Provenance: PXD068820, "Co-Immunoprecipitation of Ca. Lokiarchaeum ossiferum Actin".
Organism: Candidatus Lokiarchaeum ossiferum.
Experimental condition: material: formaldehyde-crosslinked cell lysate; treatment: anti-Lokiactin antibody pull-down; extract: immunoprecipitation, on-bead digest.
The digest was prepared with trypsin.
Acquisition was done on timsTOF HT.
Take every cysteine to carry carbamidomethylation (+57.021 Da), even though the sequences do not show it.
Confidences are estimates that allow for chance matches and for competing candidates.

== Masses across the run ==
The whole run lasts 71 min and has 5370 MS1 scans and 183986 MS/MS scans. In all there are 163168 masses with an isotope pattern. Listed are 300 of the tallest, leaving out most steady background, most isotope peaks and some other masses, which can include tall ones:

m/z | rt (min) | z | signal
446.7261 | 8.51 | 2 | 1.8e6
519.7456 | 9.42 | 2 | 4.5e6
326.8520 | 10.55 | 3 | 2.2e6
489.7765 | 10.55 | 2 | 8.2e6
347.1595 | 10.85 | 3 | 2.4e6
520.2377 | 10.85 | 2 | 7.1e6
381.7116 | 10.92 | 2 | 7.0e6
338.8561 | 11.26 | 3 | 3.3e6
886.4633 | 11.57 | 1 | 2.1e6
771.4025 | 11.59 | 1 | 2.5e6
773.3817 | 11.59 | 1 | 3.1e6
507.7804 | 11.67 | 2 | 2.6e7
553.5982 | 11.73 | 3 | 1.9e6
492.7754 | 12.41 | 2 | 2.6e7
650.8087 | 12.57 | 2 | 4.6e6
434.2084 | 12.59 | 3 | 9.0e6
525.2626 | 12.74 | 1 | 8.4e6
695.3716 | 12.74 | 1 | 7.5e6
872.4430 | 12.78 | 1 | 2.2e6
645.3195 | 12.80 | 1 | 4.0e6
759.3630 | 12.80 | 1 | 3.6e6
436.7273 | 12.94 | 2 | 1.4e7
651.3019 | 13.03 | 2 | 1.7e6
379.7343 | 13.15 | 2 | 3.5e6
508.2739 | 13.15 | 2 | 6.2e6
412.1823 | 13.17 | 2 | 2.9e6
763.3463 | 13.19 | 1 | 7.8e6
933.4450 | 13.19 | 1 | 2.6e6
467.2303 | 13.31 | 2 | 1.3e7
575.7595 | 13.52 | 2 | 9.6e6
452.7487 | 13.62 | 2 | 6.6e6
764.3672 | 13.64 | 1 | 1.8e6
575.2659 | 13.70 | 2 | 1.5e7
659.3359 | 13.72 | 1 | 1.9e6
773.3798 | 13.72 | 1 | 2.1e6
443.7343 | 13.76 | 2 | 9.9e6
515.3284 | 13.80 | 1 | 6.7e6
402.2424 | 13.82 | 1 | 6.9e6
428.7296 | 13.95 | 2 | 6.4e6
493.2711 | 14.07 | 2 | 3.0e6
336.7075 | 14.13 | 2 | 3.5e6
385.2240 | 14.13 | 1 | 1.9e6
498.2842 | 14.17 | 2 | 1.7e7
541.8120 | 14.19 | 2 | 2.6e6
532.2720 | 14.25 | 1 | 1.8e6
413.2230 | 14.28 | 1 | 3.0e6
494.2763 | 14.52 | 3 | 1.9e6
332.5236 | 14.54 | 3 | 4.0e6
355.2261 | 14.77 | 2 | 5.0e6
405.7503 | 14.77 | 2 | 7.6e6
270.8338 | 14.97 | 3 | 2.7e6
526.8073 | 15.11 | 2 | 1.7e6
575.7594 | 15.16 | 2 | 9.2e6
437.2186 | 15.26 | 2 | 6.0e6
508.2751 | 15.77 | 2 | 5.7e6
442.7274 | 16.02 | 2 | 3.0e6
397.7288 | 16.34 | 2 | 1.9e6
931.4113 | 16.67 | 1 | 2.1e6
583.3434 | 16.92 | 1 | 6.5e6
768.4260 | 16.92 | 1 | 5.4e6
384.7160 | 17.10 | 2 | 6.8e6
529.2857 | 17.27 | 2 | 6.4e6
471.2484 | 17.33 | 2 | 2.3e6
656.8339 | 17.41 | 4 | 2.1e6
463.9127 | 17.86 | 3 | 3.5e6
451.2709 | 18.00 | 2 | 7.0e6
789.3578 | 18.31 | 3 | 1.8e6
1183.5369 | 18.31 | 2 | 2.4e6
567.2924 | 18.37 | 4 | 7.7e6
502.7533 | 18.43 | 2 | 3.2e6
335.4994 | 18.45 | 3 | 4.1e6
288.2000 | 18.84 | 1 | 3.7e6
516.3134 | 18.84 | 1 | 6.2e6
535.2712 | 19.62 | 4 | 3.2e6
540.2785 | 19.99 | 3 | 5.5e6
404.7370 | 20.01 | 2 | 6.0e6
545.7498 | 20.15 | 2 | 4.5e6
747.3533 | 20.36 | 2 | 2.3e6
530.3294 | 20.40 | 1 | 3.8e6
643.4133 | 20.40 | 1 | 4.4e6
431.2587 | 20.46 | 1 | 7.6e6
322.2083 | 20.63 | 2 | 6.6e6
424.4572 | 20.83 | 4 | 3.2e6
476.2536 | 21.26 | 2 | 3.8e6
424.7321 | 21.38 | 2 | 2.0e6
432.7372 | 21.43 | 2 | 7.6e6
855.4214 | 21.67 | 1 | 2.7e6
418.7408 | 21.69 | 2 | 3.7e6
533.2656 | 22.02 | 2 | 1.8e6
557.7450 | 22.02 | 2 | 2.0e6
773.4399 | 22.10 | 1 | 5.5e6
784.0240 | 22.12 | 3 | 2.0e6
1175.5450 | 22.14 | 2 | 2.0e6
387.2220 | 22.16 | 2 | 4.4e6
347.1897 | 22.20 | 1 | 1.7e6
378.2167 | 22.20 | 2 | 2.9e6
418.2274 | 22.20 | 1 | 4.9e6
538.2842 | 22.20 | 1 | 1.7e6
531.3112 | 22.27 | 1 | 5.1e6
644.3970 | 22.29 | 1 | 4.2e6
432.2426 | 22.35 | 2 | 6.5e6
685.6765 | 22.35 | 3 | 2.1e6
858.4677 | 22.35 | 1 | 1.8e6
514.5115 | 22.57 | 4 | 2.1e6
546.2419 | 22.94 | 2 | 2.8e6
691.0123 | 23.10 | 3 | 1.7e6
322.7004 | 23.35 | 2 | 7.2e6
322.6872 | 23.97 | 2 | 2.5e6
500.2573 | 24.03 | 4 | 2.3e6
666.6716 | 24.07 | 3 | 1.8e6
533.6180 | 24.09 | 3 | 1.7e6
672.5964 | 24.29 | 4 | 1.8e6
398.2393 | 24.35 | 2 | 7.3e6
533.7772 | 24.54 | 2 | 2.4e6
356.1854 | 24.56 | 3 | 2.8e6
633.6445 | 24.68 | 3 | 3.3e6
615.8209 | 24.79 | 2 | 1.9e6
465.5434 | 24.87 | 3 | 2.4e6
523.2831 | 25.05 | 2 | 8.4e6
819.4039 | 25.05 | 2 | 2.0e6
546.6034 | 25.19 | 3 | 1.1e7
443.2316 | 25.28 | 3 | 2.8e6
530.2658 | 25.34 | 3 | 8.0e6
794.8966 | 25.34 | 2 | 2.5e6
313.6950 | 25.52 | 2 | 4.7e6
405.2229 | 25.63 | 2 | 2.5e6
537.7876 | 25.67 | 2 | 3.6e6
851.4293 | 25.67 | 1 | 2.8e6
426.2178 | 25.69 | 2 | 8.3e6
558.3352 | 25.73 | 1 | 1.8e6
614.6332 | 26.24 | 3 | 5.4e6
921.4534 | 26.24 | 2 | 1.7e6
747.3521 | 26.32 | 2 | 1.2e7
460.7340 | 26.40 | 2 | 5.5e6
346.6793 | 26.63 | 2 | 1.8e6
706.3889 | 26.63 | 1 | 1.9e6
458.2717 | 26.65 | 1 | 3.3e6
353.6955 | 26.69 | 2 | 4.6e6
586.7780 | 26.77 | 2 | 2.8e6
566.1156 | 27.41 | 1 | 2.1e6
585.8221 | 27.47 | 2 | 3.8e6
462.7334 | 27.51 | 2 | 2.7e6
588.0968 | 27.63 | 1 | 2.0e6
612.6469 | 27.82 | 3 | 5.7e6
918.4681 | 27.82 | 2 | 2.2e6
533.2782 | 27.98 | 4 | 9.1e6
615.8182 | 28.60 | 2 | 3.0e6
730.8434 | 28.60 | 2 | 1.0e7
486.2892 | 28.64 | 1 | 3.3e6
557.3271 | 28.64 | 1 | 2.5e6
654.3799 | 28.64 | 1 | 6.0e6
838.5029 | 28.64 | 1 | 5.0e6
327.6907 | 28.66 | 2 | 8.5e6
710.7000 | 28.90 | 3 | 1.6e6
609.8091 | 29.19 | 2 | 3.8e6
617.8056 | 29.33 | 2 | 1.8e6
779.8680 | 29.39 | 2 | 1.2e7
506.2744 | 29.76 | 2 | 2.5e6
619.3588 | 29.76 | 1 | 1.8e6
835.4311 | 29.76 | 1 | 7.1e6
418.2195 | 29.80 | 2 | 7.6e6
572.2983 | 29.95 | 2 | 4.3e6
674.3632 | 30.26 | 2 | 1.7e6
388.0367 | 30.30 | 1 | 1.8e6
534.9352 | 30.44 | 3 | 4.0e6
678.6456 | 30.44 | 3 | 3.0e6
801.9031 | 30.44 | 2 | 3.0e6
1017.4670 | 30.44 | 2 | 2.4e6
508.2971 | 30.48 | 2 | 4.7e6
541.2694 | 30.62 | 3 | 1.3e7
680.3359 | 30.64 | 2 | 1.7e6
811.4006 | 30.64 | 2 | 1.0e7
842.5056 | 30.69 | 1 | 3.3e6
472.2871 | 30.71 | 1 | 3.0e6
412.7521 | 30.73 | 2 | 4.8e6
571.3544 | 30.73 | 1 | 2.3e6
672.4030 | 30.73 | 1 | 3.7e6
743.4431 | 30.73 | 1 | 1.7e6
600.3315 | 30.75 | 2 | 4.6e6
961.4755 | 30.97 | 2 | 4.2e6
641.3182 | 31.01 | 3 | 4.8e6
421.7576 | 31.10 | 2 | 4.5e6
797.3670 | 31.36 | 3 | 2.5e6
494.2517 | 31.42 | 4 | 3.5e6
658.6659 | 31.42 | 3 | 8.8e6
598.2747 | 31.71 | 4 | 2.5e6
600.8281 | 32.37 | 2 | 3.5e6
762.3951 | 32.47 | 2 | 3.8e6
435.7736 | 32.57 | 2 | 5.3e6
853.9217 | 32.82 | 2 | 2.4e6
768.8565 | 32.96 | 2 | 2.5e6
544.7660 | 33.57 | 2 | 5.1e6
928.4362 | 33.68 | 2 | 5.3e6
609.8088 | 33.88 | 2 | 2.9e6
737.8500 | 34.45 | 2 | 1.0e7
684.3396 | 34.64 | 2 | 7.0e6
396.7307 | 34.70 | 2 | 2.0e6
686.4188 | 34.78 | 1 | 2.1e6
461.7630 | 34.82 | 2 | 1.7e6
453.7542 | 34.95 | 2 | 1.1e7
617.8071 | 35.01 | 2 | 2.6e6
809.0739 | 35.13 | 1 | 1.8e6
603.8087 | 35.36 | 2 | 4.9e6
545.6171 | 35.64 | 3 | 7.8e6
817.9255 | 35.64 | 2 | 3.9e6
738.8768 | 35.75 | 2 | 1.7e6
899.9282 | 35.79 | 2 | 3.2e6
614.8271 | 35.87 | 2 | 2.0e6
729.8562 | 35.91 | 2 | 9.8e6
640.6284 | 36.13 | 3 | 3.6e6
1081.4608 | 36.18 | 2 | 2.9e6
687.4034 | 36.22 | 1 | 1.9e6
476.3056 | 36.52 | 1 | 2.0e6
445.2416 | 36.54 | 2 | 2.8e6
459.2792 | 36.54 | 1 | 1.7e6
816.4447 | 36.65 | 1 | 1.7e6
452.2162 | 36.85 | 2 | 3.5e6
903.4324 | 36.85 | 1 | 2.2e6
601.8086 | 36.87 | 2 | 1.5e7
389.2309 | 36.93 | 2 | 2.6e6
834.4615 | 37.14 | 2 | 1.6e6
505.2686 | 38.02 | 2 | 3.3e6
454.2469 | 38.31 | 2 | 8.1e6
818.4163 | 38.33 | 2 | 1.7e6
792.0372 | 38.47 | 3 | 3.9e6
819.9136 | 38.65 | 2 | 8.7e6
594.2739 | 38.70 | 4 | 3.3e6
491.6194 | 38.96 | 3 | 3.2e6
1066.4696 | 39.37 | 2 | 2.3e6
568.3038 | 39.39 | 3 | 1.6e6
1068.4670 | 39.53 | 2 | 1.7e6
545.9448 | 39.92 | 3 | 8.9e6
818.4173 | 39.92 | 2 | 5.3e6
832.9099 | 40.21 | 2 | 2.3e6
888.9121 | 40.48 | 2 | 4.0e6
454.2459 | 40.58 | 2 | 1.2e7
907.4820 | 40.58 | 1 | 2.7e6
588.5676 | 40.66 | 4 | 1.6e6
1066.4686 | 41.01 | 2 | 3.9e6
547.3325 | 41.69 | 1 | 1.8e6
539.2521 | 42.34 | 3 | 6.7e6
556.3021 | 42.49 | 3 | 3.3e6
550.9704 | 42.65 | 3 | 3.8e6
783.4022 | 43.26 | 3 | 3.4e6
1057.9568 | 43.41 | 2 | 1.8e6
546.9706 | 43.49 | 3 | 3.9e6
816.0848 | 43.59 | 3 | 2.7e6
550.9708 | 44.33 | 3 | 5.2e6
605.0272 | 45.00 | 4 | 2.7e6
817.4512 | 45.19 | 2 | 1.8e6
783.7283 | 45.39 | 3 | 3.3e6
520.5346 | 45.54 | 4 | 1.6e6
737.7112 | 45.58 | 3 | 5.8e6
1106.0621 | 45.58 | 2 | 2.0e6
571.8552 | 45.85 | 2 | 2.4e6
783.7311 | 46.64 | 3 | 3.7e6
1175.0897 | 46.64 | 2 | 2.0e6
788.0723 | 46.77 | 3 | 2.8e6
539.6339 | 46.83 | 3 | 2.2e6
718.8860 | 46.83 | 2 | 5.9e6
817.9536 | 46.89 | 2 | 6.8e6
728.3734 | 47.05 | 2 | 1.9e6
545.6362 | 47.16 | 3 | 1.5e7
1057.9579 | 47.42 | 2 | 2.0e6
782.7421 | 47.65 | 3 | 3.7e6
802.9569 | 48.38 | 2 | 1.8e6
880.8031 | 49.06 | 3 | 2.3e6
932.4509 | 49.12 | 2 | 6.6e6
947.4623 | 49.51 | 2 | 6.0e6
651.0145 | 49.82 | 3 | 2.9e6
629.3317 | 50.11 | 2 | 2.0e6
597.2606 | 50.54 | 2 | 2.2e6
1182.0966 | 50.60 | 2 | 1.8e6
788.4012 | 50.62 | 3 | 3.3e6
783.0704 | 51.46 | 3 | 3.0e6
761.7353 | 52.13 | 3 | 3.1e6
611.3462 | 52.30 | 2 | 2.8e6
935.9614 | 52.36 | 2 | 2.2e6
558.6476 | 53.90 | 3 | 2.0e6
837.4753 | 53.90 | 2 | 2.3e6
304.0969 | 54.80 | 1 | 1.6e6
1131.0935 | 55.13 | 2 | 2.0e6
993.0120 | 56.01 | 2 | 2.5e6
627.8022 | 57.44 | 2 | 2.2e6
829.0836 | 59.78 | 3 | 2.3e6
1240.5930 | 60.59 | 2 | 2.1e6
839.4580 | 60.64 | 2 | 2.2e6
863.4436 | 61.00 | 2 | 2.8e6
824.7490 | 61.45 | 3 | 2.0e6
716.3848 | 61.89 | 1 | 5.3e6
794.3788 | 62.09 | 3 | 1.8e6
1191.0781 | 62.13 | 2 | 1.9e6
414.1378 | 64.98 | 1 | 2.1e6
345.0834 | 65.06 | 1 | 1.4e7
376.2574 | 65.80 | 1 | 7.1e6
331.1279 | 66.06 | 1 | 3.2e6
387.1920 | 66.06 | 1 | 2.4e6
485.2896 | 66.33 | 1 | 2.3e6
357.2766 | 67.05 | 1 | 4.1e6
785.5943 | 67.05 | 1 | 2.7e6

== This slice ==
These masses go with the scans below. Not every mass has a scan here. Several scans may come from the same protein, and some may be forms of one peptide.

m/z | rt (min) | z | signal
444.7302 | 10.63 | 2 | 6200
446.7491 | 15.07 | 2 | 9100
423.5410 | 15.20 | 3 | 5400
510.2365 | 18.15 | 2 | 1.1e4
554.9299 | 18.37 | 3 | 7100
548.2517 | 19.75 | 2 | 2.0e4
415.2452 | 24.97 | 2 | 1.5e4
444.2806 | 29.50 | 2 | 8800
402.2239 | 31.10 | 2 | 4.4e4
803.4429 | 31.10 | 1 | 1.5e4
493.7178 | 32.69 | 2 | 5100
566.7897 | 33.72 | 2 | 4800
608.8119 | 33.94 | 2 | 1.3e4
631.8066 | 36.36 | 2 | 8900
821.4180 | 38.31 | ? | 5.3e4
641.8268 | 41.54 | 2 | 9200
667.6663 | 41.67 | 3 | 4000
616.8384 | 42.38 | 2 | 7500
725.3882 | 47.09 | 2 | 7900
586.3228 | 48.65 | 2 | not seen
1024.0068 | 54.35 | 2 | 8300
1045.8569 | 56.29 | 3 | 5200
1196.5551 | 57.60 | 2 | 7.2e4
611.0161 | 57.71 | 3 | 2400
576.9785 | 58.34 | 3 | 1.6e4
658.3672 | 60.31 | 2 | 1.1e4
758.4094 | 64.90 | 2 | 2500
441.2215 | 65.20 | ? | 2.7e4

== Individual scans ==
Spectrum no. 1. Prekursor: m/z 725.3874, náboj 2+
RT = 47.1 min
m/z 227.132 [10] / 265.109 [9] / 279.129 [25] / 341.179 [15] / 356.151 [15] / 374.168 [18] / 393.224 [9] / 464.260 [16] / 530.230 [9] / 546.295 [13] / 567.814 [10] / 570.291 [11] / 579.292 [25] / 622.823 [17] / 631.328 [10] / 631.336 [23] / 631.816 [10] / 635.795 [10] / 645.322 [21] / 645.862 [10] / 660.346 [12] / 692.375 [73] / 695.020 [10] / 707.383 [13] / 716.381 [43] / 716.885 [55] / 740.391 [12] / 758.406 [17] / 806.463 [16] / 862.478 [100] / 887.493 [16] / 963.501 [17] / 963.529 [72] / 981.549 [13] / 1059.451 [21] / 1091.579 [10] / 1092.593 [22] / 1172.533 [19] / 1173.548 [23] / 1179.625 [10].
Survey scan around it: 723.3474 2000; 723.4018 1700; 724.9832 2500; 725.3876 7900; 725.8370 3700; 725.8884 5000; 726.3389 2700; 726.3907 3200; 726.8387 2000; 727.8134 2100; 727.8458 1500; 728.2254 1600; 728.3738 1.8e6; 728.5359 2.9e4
Putative peptide: IGTSQTGIIDAFAR
Reliability: 99%
Interpreted peaks: b4-H2O (341.179); int GTSQ (374.168); y3 (393.224); y4 (464.260); y10++ (546.295); b6-H2O (570.291); y5 (579.292); y12-H2O++ (631.328); y12-NH3++ (631.816); b7 (645.322); y13-NH3++ (660.346); y6 (692.375); prec-H2O++ (716.381); prec-NH3++ (716.885); b8-H2O (740.391); b8 (758.406); y8 (862.478); y9 (963.529); y10 (1091.579)

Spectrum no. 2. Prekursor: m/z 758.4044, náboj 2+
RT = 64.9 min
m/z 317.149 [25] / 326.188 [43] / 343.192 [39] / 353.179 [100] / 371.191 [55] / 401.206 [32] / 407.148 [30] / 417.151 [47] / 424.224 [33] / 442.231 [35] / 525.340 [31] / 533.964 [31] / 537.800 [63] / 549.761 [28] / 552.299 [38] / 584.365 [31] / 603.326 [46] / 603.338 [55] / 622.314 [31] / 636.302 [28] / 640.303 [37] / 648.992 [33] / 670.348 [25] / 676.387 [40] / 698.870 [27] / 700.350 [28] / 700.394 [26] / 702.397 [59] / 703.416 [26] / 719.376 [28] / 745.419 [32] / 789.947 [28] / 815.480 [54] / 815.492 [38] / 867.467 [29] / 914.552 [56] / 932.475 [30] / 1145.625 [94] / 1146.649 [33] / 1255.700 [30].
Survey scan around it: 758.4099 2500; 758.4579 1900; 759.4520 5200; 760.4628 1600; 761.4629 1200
Putative peptide: EAGLACVIVEVIDK
Reliability: 90%
Interpreted peaks: b4-H2O (353.179); b4 (371.191); b5-H2O (424.224); b5 (442.231); y9++ (537.800); y5 (603.338); y6 (702.397); y7 (815.492); y8 (914.552); y10 (1145.625)

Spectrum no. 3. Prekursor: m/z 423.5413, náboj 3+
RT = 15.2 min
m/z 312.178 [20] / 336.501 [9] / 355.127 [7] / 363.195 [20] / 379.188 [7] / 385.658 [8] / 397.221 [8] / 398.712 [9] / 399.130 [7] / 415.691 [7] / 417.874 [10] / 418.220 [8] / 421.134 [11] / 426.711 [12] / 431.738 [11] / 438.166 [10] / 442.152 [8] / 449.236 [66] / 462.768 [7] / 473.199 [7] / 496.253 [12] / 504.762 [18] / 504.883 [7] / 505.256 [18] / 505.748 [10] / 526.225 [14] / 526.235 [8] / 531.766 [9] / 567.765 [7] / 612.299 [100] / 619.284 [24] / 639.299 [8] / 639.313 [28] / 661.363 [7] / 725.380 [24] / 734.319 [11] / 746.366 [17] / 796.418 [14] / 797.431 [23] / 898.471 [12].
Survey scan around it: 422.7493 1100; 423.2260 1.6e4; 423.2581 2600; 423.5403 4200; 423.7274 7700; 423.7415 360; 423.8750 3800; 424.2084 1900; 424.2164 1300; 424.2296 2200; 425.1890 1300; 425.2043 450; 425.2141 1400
Putative peptide: QDQTALYHHR
Reliability: 99%
Interpreted peaks: y2 (312.178); b3-NH3 (355.127); y5++ (363.195); y6++ (398.712); y3 (449.236); b4 (473.199); b5-H2O (526.225); y4 (612.299); b6-H2O (639.313); y5 (725.380); y6 (796.418)

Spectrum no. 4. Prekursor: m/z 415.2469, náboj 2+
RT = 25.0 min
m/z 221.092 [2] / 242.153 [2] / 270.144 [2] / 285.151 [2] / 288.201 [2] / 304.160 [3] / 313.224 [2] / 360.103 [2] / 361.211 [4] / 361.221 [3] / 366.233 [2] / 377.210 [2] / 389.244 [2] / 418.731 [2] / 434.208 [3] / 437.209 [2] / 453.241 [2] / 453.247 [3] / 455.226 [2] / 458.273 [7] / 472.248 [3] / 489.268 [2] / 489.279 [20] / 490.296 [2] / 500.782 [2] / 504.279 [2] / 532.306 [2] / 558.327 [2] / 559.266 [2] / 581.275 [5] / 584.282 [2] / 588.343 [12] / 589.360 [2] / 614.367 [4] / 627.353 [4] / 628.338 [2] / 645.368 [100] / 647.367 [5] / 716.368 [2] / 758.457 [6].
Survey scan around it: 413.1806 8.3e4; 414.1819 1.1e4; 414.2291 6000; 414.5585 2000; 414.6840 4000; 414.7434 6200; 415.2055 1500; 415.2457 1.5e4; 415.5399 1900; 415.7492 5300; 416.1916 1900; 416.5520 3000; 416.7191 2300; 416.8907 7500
Putative peptide: ALGVQSVR
Reliability: 90%
Interpreted peaks: b3 (242.153); y3 (361.221); y4-NH3 (472.248); y4 (489.279); y5 (588.343); y6-H2O (627.353); y6-NH3 (628.338); y6 (645.368); y7 (758.457)

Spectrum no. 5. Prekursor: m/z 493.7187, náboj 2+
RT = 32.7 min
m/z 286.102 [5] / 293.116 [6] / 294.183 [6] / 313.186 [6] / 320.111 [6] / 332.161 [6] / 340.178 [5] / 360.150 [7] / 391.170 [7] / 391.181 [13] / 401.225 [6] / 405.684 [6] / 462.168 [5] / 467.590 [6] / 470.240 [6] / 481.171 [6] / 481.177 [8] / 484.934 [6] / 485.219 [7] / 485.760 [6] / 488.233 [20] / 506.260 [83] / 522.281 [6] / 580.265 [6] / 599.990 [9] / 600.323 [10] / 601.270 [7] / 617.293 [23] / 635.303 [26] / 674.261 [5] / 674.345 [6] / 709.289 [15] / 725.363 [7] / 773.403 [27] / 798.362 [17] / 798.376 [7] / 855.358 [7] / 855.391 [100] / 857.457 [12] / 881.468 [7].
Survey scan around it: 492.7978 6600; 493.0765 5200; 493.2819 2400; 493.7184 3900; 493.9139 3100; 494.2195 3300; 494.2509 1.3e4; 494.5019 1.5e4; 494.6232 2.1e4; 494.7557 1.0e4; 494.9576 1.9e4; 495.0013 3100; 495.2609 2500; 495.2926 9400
Putative peptide: MGYEPDFK
Reliability: 99%
Interpreted peaks: int YE (293.116); y2 (294.183); y6-NH3++ (391.170); b4 (481.177); y4 (506.260); y5-H2O (617.293); y5 (635.303); y6 (798.362); y7 (855.391)

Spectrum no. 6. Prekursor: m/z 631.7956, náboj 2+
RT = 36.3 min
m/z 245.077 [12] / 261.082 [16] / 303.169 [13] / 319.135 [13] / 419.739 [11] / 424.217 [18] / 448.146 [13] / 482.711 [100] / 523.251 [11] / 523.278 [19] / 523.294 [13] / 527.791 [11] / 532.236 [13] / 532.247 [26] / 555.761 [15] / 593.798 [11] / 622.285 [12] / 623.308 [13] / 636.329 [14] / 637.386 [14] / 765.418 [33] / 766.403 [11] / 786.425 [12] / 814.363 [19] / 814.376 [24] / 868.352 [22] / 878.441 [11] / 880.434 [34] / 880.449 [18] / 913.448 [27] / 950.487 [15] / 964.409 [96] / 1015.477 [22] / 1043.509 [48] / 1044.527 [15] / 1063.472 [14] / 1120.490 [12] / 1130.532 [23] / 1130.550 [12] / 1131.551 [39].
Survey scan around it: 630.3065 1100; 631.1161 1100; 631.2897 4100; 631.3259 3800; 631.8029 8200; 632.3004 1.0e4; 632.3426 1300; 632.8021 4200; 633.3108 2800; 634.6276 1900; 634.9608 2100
Putative peptide: MSYDEIVYNK via the M+1 peak
Reliability: 99%
Interpreted peaks: y3 (424.217); y4 (523.294); prec-H2O++ (622.285); y6 (765.418); y7 (880.434); y8 (1043.509); y9 (1130.532)

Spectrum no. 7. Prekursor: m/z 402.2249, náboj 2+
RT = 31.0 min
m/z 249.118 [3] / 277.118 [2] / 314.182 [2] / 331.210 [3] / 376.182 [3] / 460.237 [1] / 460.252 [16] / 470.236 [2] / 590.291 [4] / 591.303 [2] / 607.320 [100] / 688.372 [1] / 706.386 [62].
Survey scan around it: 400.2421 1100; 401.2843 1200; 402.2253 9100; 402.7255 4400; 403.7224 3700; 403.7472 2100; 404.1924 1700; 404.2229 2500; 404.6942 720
Putative peptide: PVFEVGR
Reliability: 99%
Interpreted peaks: int FE (277.118); y3-NH3 (314.182); y3 (331.210); y4 (460.252); y5-NH3 (590.291); y5 (607.320); y6-H2O (688.372); y6 (706.386)

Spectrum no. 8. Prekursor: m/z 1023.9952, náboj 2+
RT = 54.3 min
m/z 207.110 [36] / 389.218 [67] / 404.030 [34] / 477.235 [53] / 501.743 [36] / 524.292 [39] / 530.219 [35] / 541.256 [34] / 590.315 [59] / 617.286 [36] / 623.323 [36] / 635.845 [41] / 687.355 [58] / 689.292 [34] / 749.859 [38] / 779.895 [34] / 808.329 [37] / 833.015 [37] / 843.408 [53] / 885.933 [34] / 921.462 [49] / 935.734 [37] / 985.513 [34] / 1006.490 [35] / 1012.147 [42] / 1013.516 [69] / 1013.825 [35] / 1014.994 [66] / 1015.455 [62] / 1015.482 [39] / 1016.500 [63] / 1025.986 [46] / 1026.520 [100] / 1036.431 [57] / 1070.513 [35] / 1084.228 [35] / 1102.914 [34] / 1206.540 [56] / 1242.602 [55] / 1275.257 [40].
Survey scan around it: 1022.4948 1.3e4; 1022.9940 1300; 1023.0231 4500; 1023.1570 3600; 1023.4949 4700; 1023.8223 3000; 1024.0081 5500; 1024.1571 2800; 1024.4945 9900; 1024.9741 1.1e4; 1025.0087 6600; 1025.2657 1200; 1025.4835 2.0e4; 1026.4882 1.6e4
Putative peptide: GFGGVASGPEPLQEMLDSQK
Reliability: 60%
Runners-up: something else - 40%
Interpreted peaks: y4 (477.235); y5 (590.315); prec-H2O++ (1014.994); prec-NH3++ (1015.482)

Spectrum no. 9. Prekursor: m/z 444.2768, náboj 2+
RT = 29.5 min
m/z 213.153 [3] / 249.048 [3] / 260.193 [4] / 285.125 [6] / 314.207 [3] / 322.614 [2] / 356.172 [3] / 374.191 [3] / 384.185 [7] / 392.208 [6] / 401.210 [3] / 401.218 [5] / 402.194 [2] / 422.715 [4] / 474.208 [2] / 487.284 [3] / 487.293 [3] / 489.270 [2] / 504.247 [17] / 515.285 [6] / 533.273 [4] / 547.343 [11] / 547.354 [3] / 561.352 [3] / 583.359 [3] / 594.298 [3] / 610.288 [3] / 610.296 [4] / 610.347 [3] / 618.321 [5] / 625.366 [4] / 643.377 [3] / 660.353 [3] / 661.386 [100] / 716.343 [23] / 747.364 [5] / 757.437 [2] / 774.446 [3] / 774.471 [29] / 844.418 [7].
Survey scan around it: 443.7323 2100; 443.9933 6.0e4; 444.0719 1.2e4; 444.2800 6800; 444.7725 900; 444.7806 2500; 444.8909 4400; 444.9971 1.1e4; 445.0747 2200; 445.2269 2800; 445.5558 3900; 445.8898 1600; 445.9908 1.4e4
Putative peptide: LINSTVIK
Reliability: 70%
Runners-up: something else - 30%
Interpreted peaks: y2 (260.193); int TVI (314.207); y5 (547.343); b6-H2O (610.347); y6-H2O (643.377); y6 (661.386); y7-NH3 (757.437); y7 (774.471)

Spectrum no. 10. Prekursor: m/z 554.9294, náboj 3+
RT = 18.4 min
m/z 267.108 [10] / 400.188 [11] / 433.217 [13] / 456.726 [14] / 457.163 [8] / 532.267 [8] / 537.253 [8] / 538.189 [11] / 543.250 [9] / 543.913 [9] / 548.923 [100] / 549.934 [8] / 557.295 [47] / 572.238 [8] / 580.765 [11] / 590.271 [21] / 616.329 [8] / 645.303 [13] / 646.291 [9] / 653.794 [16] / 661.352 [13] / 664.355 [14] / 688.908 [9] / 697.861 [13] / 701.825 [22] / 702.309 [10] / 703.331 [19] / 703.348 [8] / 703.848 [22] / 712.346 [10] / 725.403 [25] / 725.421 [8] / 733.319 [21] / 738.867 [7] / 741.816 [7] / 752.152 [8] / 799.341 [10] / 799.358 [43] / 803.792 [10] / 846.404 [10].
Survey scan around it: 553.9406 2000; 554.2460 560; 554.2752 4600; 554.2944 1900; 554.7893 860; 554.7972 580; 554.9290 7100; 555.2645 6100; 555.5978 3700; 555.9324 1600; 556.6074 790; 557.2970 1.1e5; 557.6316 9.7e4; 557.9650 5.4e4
Putative peptide: EQVQHELPTHSDDK
Reliability: 90%
Interpreted peaks: int HE (267.108); y7++ (400.188); y8++ (456.726); prec-H2O+++ (548.923); y10-H2O++ (580.765); y11-NH3++ (645.303); y11++ (653.794); y6 (702.309); y12++ (703.331); b6-H2O (733.319); y7 (799.358); b7-H2O (846.404)

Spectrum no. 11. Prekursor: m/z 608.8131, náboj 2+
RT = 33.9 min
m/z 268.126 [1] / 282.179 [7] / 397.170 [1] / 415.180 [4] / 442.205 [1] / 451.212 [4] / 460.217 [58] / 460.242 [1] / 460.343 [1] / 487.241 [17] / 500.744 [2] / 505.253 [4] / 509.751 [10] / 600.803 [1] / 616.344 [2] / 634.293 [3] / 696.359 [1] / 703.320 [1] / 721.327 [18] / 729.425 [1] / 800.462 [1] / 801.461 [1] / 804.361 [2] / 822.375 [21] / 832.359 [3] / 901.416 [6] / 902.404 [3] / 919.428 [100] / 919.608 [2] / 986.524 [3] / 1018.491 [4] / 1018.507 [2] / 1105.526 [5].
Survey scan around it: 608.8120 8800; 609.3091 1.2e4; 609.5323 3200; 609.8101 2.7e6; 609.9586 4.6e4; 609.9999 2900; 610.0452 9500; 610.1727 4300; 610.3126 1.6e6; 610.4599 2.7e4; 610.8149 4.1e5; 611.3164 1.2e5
Putative peptide: TEGEALAQELR
Reliability: 90%
Interpreted peaks: y5 (616.344); y6 (729.425); y7 (800.462); y9 (986.524)

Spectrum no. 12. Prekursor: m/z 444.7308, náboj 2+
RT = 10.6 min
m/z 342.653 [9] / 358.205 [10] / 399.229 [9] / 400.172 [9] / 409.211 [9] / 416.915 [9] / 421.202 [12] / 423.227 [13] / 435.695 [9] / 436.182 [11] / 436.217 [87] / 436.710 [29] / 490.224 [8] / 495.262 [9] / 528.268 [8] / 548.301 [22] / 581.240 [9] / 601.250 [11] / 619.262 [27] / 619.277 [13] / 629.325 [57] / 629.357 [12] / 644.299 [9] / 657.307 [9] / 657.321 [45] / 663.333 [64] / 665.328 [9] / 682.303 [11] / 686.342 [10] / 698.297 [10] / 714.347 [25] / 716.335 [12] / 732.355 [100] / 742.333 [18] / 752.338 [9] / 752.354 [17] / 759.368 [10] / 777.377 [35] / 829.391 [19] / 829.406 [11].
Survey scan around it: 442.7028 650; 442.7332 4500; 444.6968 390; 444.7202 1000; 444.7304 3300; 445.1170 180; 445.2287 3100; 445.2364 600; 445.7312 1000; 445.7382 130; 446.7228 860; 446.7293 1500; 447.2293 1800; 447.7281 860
Putative peptide: RIEEEGR
Reliability: 99%
Interpreted peaks: b3 (399.229); prec-NH3++ (436.217); y4 (490.224); b4 (528.268); y5-H2O (601.250); y5 (619.262); a5 (629.325); b5 (657.321); a6 (686.342); b6 (714.347); y6 (732.355)

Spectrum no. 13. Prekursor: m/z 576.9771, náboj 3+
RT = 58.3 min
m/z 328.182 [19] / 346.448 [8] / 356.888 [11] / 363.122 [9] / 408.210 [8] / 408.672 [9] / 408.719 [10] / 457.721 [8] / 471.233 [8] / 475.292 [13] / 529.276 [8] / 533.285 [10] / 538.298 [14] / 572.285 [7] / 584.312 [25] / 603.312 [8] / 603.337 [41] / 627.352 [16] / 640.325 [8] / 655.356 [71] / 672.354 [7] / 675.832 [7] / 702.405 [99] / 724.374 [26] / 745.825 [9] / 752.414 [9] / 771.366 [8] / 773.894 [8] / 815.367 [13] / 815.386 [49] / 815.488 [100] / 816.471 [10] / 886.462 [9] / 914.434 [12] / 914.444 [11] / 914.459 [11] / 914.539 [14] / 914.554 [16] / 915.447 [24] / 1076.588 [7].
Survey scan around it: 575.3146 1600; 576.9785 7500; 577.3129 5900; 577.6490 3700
Compared with scan 2, the neutral mass is about 213.12 Da heavier. Recurring here: that scan's y5, y6, y7 and y8. Shifted by that mass: that scan's b4 to 584.312 (b6 here), b5 to 655.356 (b7 here).
Putative peptide: GREAGLACVIVEVIDK
Reliability: 90%
Interpreted peaks: b7++ (328.182); b5 (471.233); y9-NH3++ (529.276); b6 (584.312); y5 (603.337); b7 (655.356); y6 (702.405); b8 (815.386); y7 (815.488); a9 (886.462); b9 (914.444); y8 (914.554)

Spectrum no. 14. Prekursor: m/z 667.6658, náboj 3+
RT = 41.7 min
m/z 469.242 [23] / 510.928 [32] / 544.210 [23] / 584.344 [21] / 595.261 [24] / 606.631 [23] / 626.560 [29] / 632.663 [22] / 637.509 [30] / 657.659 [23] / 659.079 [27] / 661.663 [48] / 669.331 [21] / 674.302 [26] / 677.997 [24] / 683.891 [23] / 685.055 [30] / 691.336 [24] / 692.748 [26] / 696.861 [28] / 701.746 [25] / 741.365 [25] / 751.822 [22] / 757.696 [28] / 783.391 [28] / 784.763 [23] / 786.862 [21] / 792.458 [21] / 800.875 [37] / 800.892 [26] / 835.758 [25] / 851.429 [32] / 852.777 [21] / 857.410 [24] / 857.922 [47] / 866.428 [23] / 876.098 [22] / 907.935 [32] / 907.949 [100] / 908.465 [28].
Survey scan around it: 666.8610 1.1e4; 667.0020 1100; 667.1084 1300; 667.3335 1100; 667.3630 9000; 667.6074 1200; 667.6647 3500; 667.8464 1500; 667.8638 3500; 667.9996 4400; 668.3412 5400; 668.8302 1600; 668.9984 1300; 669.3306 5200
Putative peptide: SVTLVNTHWNETNAVMGK
Reliability: 60%
Runners-up: something else - 40%
Interpreted peaks: prec-H2O+++ (661.663); y14++ (800.875); y15++ (857.410); y16++ (907.949)

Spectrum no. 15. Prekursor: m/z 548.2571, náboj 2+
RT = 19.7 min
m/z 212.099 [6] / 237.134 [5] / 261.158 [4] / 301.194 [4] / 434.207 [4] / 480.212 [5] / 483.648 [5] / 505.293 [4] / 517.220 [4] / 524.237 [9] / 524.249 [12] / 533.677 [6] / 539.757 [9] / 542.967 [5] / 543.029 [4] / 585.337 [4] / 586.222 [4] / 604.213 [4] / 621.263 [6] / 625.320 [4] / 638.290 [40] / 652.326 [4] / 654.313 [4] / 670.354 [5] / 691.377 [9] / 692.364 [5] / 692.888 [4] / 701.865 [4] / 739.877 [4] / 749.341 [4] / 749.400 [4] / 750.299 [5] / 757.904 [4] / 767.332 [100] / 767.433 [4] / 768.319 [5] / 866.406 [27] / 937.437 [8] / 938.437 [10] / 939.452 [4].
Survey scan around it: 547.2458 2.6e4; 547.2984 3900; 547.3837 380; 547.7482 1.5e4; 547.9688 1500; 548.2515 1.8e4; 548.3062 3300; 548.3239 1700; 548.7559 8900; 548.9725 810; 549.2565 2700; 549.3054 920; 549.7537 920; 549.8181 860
Putative peptide: GTAVENYDAR
Reliability: 99%
Interpreted peaks: y4 (524.249); y5-NH3 (621.263); y5 (638.290); y6-NH3 (750.299); y6 (767.332); y7 (866.406); y8 (937.437); y8 iso1 (938.437)

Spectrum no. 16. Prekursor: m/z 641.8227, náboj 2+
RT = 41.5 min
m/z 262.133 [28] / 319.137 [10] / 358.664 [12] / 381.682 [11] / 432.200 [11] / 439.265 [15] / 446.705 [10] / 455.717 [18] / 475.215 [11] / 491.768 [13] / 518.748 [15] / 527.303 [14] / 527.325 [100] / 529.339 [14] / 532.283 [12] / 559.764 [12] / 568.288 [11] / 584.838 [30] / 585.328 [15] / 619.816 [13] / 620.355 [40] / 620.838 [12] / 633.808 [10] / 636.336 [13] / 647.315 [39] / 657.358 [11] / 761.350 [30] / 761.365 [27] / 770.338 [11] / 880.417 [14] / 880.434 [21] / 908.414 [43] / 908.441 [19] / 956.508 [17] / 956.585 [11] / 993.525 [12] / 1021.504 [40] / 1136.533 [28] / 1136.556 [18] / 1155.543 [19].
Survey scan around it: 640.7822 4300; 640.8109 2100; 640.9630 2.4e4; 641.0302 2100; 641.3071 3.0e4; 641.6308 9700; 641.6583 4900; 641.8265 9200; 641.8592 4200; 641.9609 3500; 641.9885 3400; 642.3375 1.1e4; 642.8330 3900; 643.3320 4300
Putative peptide: FRLDDNFIDK
Reliability: 99%
Interpreted peaks: b4 (532.283); b9-H2O++ (559.764); y9++ (568.288); y5 (636.336); b5 (647.315); b6 (761.365); b7 (908.414); b8 (1021.504); b9 (1136.533)

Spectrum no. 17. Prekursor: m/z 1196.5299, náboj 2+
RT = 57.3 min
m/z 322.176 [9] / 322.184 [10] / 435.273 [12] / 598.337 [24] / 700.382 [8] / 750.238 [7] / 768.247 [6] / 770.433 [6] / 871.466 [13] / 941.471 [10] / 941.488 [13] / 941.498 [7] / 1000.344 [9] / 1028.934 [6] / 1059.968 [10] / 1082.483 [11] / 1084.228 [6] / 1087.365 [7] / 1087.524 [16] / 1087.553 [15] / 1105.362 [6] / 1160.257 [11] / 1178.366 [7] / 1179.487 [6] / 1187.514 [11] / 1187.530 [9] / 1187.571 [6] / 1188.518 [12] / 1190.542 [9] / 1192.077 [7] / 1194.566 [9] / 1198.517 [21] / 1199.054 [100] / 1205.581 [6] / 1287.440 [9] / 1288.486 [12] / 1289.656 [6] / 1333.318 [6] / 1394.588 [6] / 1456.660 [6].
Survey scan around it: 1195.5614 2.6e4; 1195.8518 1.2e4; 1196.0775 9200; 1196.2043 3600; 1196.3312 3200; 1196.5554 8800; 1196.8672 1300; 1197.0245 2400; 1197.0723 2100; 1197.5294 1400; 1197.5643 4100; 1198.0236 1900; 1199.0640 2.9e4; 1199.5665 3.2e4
Putative peptide: EFCTDDSYSSIDTTATYLFR
Reliability: 90%
Interpreted peaks: y2 (322.184); y3 (435.273); y4 (598.337); b6-H2O (750.238); b6 (768.247); y6 (770.433); y7 (871.466); b8-H2O (1000.344); b9-H2O (1087.365); y9 (1087.553); b9 (1105.362); prec-H2O++ (1187.514)

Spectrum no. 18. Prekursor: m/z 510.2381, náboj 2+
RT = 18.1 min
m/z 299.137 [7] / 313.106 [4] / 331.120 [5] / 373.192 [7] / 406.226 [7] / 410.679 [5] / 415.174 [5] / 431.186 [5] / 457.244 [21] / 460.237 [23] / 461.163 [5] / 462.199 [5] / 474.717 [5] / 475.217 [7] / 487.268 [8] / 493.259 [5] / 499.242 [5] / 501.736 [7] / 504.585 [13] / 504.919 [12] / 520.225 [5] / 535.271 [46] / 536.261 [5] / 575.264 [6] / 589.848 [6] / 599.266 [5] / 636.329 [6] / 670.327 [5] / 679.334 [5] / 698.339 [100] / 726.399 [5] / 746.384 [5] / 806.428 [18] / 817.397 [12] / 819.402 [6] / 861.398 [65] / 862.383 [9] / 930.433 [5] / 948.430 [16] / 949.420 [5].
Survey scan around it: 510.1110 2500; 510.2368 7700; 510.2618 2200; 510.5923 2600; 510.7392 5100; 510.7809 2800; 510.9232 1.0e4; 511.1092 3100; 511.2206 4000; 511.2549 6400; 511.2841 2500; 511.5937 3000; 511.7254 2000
Putative peptide: ASYYETSAK
Reliability: 99%
Interpreted peaks: y4 (406.226); y8++ (474.717); y5 (535.271); y6 (698.339); y7 (861.398); y8 (948.430)

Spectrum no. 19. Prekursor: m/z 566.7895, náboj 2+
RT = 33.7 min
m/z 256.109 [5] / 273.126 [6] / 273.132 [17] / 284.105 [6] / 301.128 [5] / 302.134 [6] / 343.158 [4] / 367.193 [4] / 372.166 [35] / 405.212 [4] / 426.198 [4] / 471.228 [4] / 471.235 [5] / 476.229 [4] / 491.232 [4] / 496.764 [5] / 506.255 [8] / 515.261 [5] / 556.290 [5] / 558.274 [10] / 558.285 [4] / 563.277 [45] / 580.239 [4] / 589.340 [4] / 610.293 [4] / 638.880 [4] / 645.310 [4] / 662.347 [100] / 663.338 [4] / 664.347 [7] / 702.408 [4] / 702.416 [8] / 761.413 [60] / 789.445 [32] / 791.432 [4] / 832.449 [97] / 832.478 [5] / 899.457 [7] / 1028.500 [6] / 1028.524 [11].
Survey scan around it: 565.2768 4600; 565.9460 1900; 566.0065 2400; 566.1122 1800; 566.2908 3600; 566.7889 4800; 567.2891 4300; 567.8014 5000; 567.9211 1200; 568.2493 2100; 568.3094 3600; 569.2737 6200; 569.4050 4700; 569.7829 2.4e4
Putative peptide: NWAVVGTETR
Reliability: 99%
Interpreted peaks: a2 (273.132); b2-NH3 (284.105); b2 (301.128); b3 (372.166); y3 (405.212); b4 (471.235); y4 (506.255); prec-NH3++ (558.274); y5 (563.277); b6-NH3 (610.293); y6 (662.347); y7 (761.413); y8 (832.449)

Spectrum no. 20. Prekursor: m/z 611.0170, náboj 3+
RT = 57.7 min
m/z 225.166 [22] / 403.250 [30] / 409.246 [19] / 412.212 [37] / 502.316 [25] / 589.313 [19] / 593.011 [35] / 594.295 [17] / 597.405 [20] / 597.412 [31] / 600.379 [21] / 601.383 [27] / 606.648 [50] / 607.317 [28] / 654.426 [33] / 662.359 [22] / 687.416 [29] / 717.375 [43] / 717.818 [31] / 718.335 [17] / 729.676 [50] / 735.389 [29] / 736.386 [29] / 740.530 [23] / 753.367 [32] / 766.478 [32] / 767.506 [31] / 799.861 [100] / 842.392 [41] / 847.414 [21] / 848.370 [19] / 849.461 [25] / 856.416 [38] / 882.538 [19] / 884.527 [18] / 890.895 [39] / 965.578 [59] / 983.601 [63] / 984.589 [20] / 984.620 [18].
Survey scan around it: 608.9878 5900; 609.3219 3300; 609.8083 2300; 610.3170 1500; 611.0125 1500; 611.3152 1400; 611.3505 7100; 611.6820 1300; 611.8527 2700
Putative peptide: RITLLGLDTIQTSMLR
Reliability: 90%
Interpreted peaks: y10++ (589.313); b5 (597.405); y5 (607.317); b6 (654.426); y6-H2O (717.375); y6 (735.389); b7 (767.506); b8 (882.538); b9-H2O (965.578); b9 (983.601)

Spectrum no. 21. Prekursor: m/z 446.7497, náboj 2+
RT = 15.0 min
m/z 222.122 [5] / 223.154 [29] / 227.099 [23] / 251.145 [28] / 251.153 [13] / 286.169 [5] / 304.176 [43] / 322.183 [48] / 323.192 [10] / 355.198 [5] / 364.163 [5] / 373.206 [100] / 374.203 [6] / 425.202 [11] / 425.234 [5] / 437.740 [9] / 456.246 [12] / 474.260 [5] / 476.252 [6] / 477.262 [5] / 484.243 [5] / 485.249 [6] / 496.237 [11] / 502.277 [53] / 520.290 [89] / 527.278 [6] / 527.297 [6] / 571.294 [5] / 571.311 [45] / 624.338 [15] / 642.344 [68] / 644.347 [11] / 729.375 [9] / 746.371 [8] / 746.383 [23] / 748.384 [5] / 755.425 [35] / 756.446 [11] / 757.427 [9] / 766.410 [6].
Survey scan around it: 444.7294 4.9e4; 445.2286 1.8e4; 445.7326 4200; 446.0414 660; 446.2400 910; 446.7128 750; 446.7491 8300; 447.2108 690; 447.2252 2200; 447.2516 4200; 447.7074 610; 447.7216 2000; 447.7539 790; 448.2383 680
Putative peptide: HLAPTPEK
Reliability: 99%
Interpreted peaks: a2 (223.154); b2 (251.153); b3-H2O (304.176); b3 (322.183); y3-H2O (355.198); y3 (373.206); int PTPE (425.202); prec-H2O++ (437.740); y4-H2O (456.246); y4 (474.260); b5-H2O (502.277); b5 (520.290); y5 (571.311); y6-H2O (624.338); y6 (642.344); b7 (746.383); y7 (755.425)

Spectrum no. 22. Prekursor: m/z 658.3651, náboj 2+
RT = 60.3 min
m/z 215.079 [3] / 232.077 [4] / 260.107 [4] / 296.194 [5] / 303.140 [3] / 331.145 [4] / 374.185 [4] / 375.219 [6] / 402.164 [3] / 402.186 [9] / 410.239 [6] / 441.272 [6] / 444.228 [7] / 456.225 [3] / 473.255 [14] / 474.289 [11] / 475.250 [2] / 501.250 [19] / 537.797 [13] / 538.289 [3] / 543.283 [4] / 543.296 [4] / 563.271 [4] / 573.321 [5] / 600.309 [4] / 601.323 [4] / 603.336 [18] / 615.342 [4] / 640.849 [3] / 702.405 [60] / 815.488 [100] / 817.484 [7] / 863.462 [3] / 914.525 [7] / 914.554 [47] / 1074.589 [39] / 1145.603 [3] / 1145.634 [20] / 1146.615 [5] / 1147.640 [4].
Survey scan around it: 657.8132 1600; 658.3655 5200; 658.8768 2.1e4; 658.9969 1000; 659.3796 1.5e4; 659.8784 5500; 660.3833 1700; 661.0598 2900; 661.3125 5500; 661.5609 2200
Compared with scan 2, the neutral mass is about 200.08 Da lighter. Shared peaks include that scan's y5, y6, y7, y8, y9++ and y10.
Putative peptide: GLACVIVEVIDK
Reliability: 99%
Interpreted peaks: int AC (232.077); int CV (260.107); int ACV (331.145); a4 (374.185); y3 (375.219); b4 (402.186); int VIVE (441.272); int LACV (444.228); a5 (473.255); y4 (474.289); b5 (501.250); y9++ (537.797); y10++ (573.321); y5 (603.336); y6 (702.405); y7 (815.488); y8 (914.554); y9 (1074.589); y10 (1145.634)

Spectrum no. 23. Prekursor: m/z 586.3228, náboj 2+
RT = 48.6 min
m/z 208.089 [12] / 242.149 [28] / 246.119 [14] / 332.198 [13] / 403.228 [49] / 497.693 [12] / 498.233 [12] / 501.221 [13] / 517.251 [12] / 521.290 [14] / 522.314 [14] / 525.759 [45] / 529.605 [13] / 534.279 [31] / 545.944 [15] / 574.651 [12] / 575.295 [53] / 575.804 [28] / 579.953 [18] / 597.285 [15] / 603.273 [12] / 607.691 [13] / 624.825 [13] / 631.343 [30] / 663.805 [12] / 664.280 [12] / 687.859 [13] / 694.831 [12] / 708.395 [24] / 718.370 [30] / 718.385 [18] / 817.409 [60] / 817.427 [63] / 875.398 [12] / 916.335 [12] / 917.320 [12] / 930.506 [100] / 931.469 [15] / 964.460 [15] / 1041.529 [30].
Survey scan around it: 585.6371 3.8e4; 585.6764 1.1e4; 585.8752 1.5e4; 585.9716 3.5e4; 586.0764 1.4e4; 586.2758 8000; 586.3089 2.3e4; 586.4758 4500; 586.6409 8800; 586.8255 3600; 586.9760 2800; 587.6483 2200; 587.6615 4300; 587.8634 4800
Putative peptide: LQIWDLAGQK
Reliability: 99%
Interpreted peaks: b2 (242.149); y3 (332.198); y4 (403.228); y6 (631.343); y7 (817.427); y8 (930.506); y9-NH3 (1041.529)

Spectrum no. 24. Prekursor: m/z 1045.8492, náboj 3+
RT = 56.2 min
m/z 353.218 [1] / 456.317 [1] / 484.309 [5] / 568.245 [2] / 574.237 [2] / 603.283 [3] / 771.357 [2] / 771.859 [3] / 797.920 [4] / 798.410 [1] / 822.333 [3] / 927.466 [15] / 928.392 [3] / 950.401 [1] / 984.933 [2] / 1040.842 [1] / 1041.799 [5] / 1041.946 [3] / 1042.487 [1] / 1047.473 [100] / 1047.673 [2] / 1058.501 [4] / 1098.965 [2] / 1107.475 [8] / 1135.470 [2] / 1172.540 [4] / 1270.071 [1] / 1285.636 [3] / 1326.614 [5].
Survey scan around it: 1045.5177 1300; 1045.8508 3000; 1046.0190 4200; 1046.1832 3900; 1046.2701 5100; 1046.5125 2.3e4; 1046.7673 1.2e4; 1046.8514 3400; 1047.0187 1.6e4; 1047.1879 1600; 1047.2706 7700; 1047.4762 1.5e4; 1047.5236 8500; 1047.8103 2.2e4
Putative peptide: GISLLPLSEHGYQQAPYEEITQEEFEK
Reliability: 60%
Runners-up: something else - 40%
Interpreted peaks: b4-H2O (353.218); a5 (456.317); b5 (484.309); y12++ (771.357); y12++ iso1 (771.859); b15++ (797.920); y22++ (1326.614)

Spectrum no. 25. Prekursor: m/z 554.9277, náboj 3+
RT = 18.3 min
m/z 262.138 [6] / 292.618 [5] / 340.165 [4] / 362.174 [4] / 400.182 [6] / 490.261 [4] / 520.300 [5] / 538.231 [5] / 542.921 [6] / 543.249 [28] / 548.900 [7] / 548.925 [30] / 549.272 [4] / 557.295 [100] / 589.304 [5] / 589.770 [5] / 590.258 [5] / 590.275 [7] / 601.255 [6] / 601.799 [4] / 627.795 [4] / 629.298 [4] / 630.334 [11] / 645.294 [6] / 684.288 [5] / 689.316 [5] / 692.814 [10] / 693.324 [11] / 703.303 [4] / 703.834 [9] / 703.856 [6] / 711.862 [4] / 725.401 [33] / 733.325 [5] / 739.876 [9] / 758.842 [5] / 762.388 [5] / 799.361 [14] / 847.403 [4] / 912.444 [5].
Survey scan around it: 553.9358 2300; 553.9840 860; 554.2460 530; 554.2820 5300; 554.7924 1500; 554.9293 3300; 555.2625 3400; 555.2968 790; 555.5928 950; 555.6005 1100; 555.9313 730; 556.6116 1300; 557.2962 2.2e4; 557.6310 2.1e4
Putative peptide: EQVQHELPTHSDDK
Reliability: 90%
Interpreted peaks: y2 (262.138); y5-NH3++ (292.618); y7++ (400.182); prec-H2O+++ (548.925); y10++ (589.770); y10++ iso1 (590.275); y5 (601.255); y11-NH3++ (645.294); y6-H2O (684.288); b12-NH3++ (692.814); b6-H2O (733.325); b13++ (758.842); y7 (799.361); b7-NH3 (847.403); y8 (912.444)

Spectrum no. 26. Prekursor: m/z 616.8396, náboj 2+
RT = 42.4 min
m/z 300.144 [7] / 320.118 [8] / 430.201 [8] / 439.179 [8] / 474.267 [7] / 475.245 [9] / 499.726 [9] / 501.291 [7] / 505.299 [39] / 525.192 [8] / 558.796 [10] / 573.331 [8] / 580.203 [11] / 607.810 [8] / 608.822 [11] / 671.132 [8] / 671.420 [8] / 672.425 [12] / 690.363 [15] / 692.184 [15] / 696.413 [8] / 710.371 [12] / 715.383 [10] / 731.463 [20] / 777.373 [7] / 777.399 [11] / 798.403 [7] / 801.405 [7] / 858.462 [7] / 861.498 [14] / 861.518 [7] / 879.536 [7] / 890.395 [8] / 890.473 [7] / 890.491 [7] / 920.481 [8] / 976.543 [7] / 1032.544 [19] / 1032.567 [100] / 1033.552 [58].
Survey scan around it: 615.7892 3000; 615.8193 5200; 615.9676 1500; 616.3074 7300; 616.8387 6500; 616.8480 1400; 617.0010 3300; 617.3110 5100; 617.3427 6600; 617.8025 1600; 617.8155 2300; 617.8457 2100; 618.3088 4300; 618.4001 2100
Putative peptide: SIGDELITVSAK
Reliability: 90%
Interpreted peaks: y5 (505.299); y11++ (573.331); b7-H2O (710.371); y7 (731.463); y10 (1032.567)

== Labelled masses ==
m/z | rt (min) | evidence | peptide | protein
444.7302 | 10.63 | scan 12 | RIEEEGR | ribA
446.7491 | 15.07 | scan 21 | HLAPTPEK | 50S ribosomal protein L14e (A0ABY6HPX6)
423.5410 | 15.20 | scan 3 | QDQTALYHHR | ribonucleoside-triphosphate reductase (thioredoxin) (A0ABY6HT05)
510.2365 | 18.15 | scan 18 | ASYYETSAK | GTP-binding protein (A0ABY6HY04)
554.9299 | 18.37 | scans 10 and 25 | EQVQHELPTHSDDK | ribA
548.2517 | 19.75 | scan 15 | GTAVENYDAR | PA14 domain-containing protein (A0ABY6HP10)
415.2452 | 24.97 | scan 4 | ALGVQSVR | ribA
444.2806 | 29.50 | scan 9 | LINSTVIK (uncertain) | ribonucleoside-triphosphate reductase (thioredoxin) (A0ABY6HT05), if the peptide is right
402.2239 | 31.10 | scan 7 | PVFEVGR | 50S ribosomal protein L14e (A0ABY6HPX6)
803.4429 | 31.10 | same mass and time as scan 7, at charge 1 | PVFEVGR | 50S ribosomal protein L14e (A0ABY6HPX6)
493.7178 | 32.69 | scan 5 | MGYEPDFK | ribonucleoside-triphosphate reductase (thioredoxin) (A0ABY6HT05)
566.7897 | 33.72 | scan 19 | NWAVVGTETR | PA14 domain-containing protein (A0ABY6HP10)
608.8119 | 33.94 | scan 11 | TEGEALAQELR | GTP-binding protein (A0ABY6HY04)
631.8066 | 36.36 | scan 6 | MSYDEIVYNK via the M+1 peak | ribA
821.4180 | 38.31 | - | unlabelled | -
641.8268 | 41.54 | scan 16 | FRLDDNFIDK | ribonucleoside-triphosphate reductase (thioredoxin) (A0ABY6HT05)
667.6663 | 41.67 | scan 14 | SVTLVNTHWNETNAVMGK (uncertain) | ribonucleoside-triphosphate reductase (thioredoxin) (A0ABY6HT05), if the peptide is right
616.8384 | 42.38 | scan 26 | SIGDELITVSAK | PA14 domain-containing protein (A0ABY6HP10)
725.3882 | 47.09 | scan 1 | IGTSQTGIIDAFAR | ribonucleoside-triphosphate reductase (thioredoxin) (A0ABY6HT05)
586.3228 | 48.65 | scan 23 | LQIWDLAGQK | GTP-binding protein (A0ABY6HY04)
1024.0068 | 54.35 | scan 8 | GFGGVASGPEPLQEMLDSQK (uncertain) | ribonucleoside-triphosphate reductase (thioredoxin) (A0ABY6HT05), if the peptide is right
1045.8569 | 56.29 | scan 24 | GISLLPLSEHGYQQAPYEEITQEEFEK (uncertain) | ribonucleoside-triphosphate reductase (thioredoxin) (A0ABY6HT05), if the peptide is right
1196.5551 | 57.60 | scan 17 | EFCTDDSYSSIDTTATYLFR | PA14 domain-containing protein (A0ABY6HP10)
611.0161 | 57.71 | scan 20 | RITLLGLDTIQTSMLR | ribonucleoside-triphosphate reductase (thioredoxin) (A0ABY6HT05)
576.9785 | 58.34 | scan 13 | GREAGLACVIVEVIDK | 50S ribosomal protein L14e (A0ABY6HPX6)
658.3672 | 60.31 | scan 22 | GLACVIVEVIDK | 50S ribosomal protein L14e (A0ABY6HPX6)
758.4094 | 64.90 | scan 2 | EAGLACVIVEVIDK | 50S ribosomal protein L14e (A0ABY6HPX6)
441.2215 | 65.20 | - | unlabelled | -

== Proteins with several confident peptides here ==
- Scans 1, 3, 5, 16 and 20: 5 peptides of ribonucleoside-triphosphate reductase (thioredoxin) (NEF87_002930, A0ABY6HT05). These scans cover residues 64-79, 109-118, 390-399, 441-448 and 519-532 of its 868 residues. Scans 8, 9, 14 and 24 may belong here too.
- Scans 2, 7, 13, 21 and 22: 5 peptides of 50S ribosomal protein L14e (NEF87_001853, A0ABY6HPX6). These scans cover residues 2-8, 15-30 and 49-56 of its 89 residues.
- Scans 4, 6, 10, 12 and 25: 4 peptides of GTP cyclohydrolase-2 (ribA, A0ABY6HTX4). These scans cover residues 8-17, 113-119, 175-182 and 203-216 of its 236 residues.
- Scans 11, 18 and 23: 3 peptides of GTP-binding protein (NEF87_004027, A0ABY6HY04). These scans cover residues 61-70 and 135-154 of its 182 residues.
- Scans 15, 17, 19 and 26: 4 peptides of PA14 domain-containing protein (NEF87_001534, A0ABY6HP10). These scans cover residues 367-376, 888-907, 998-1007 and 1949-1960 of its 2005 residues.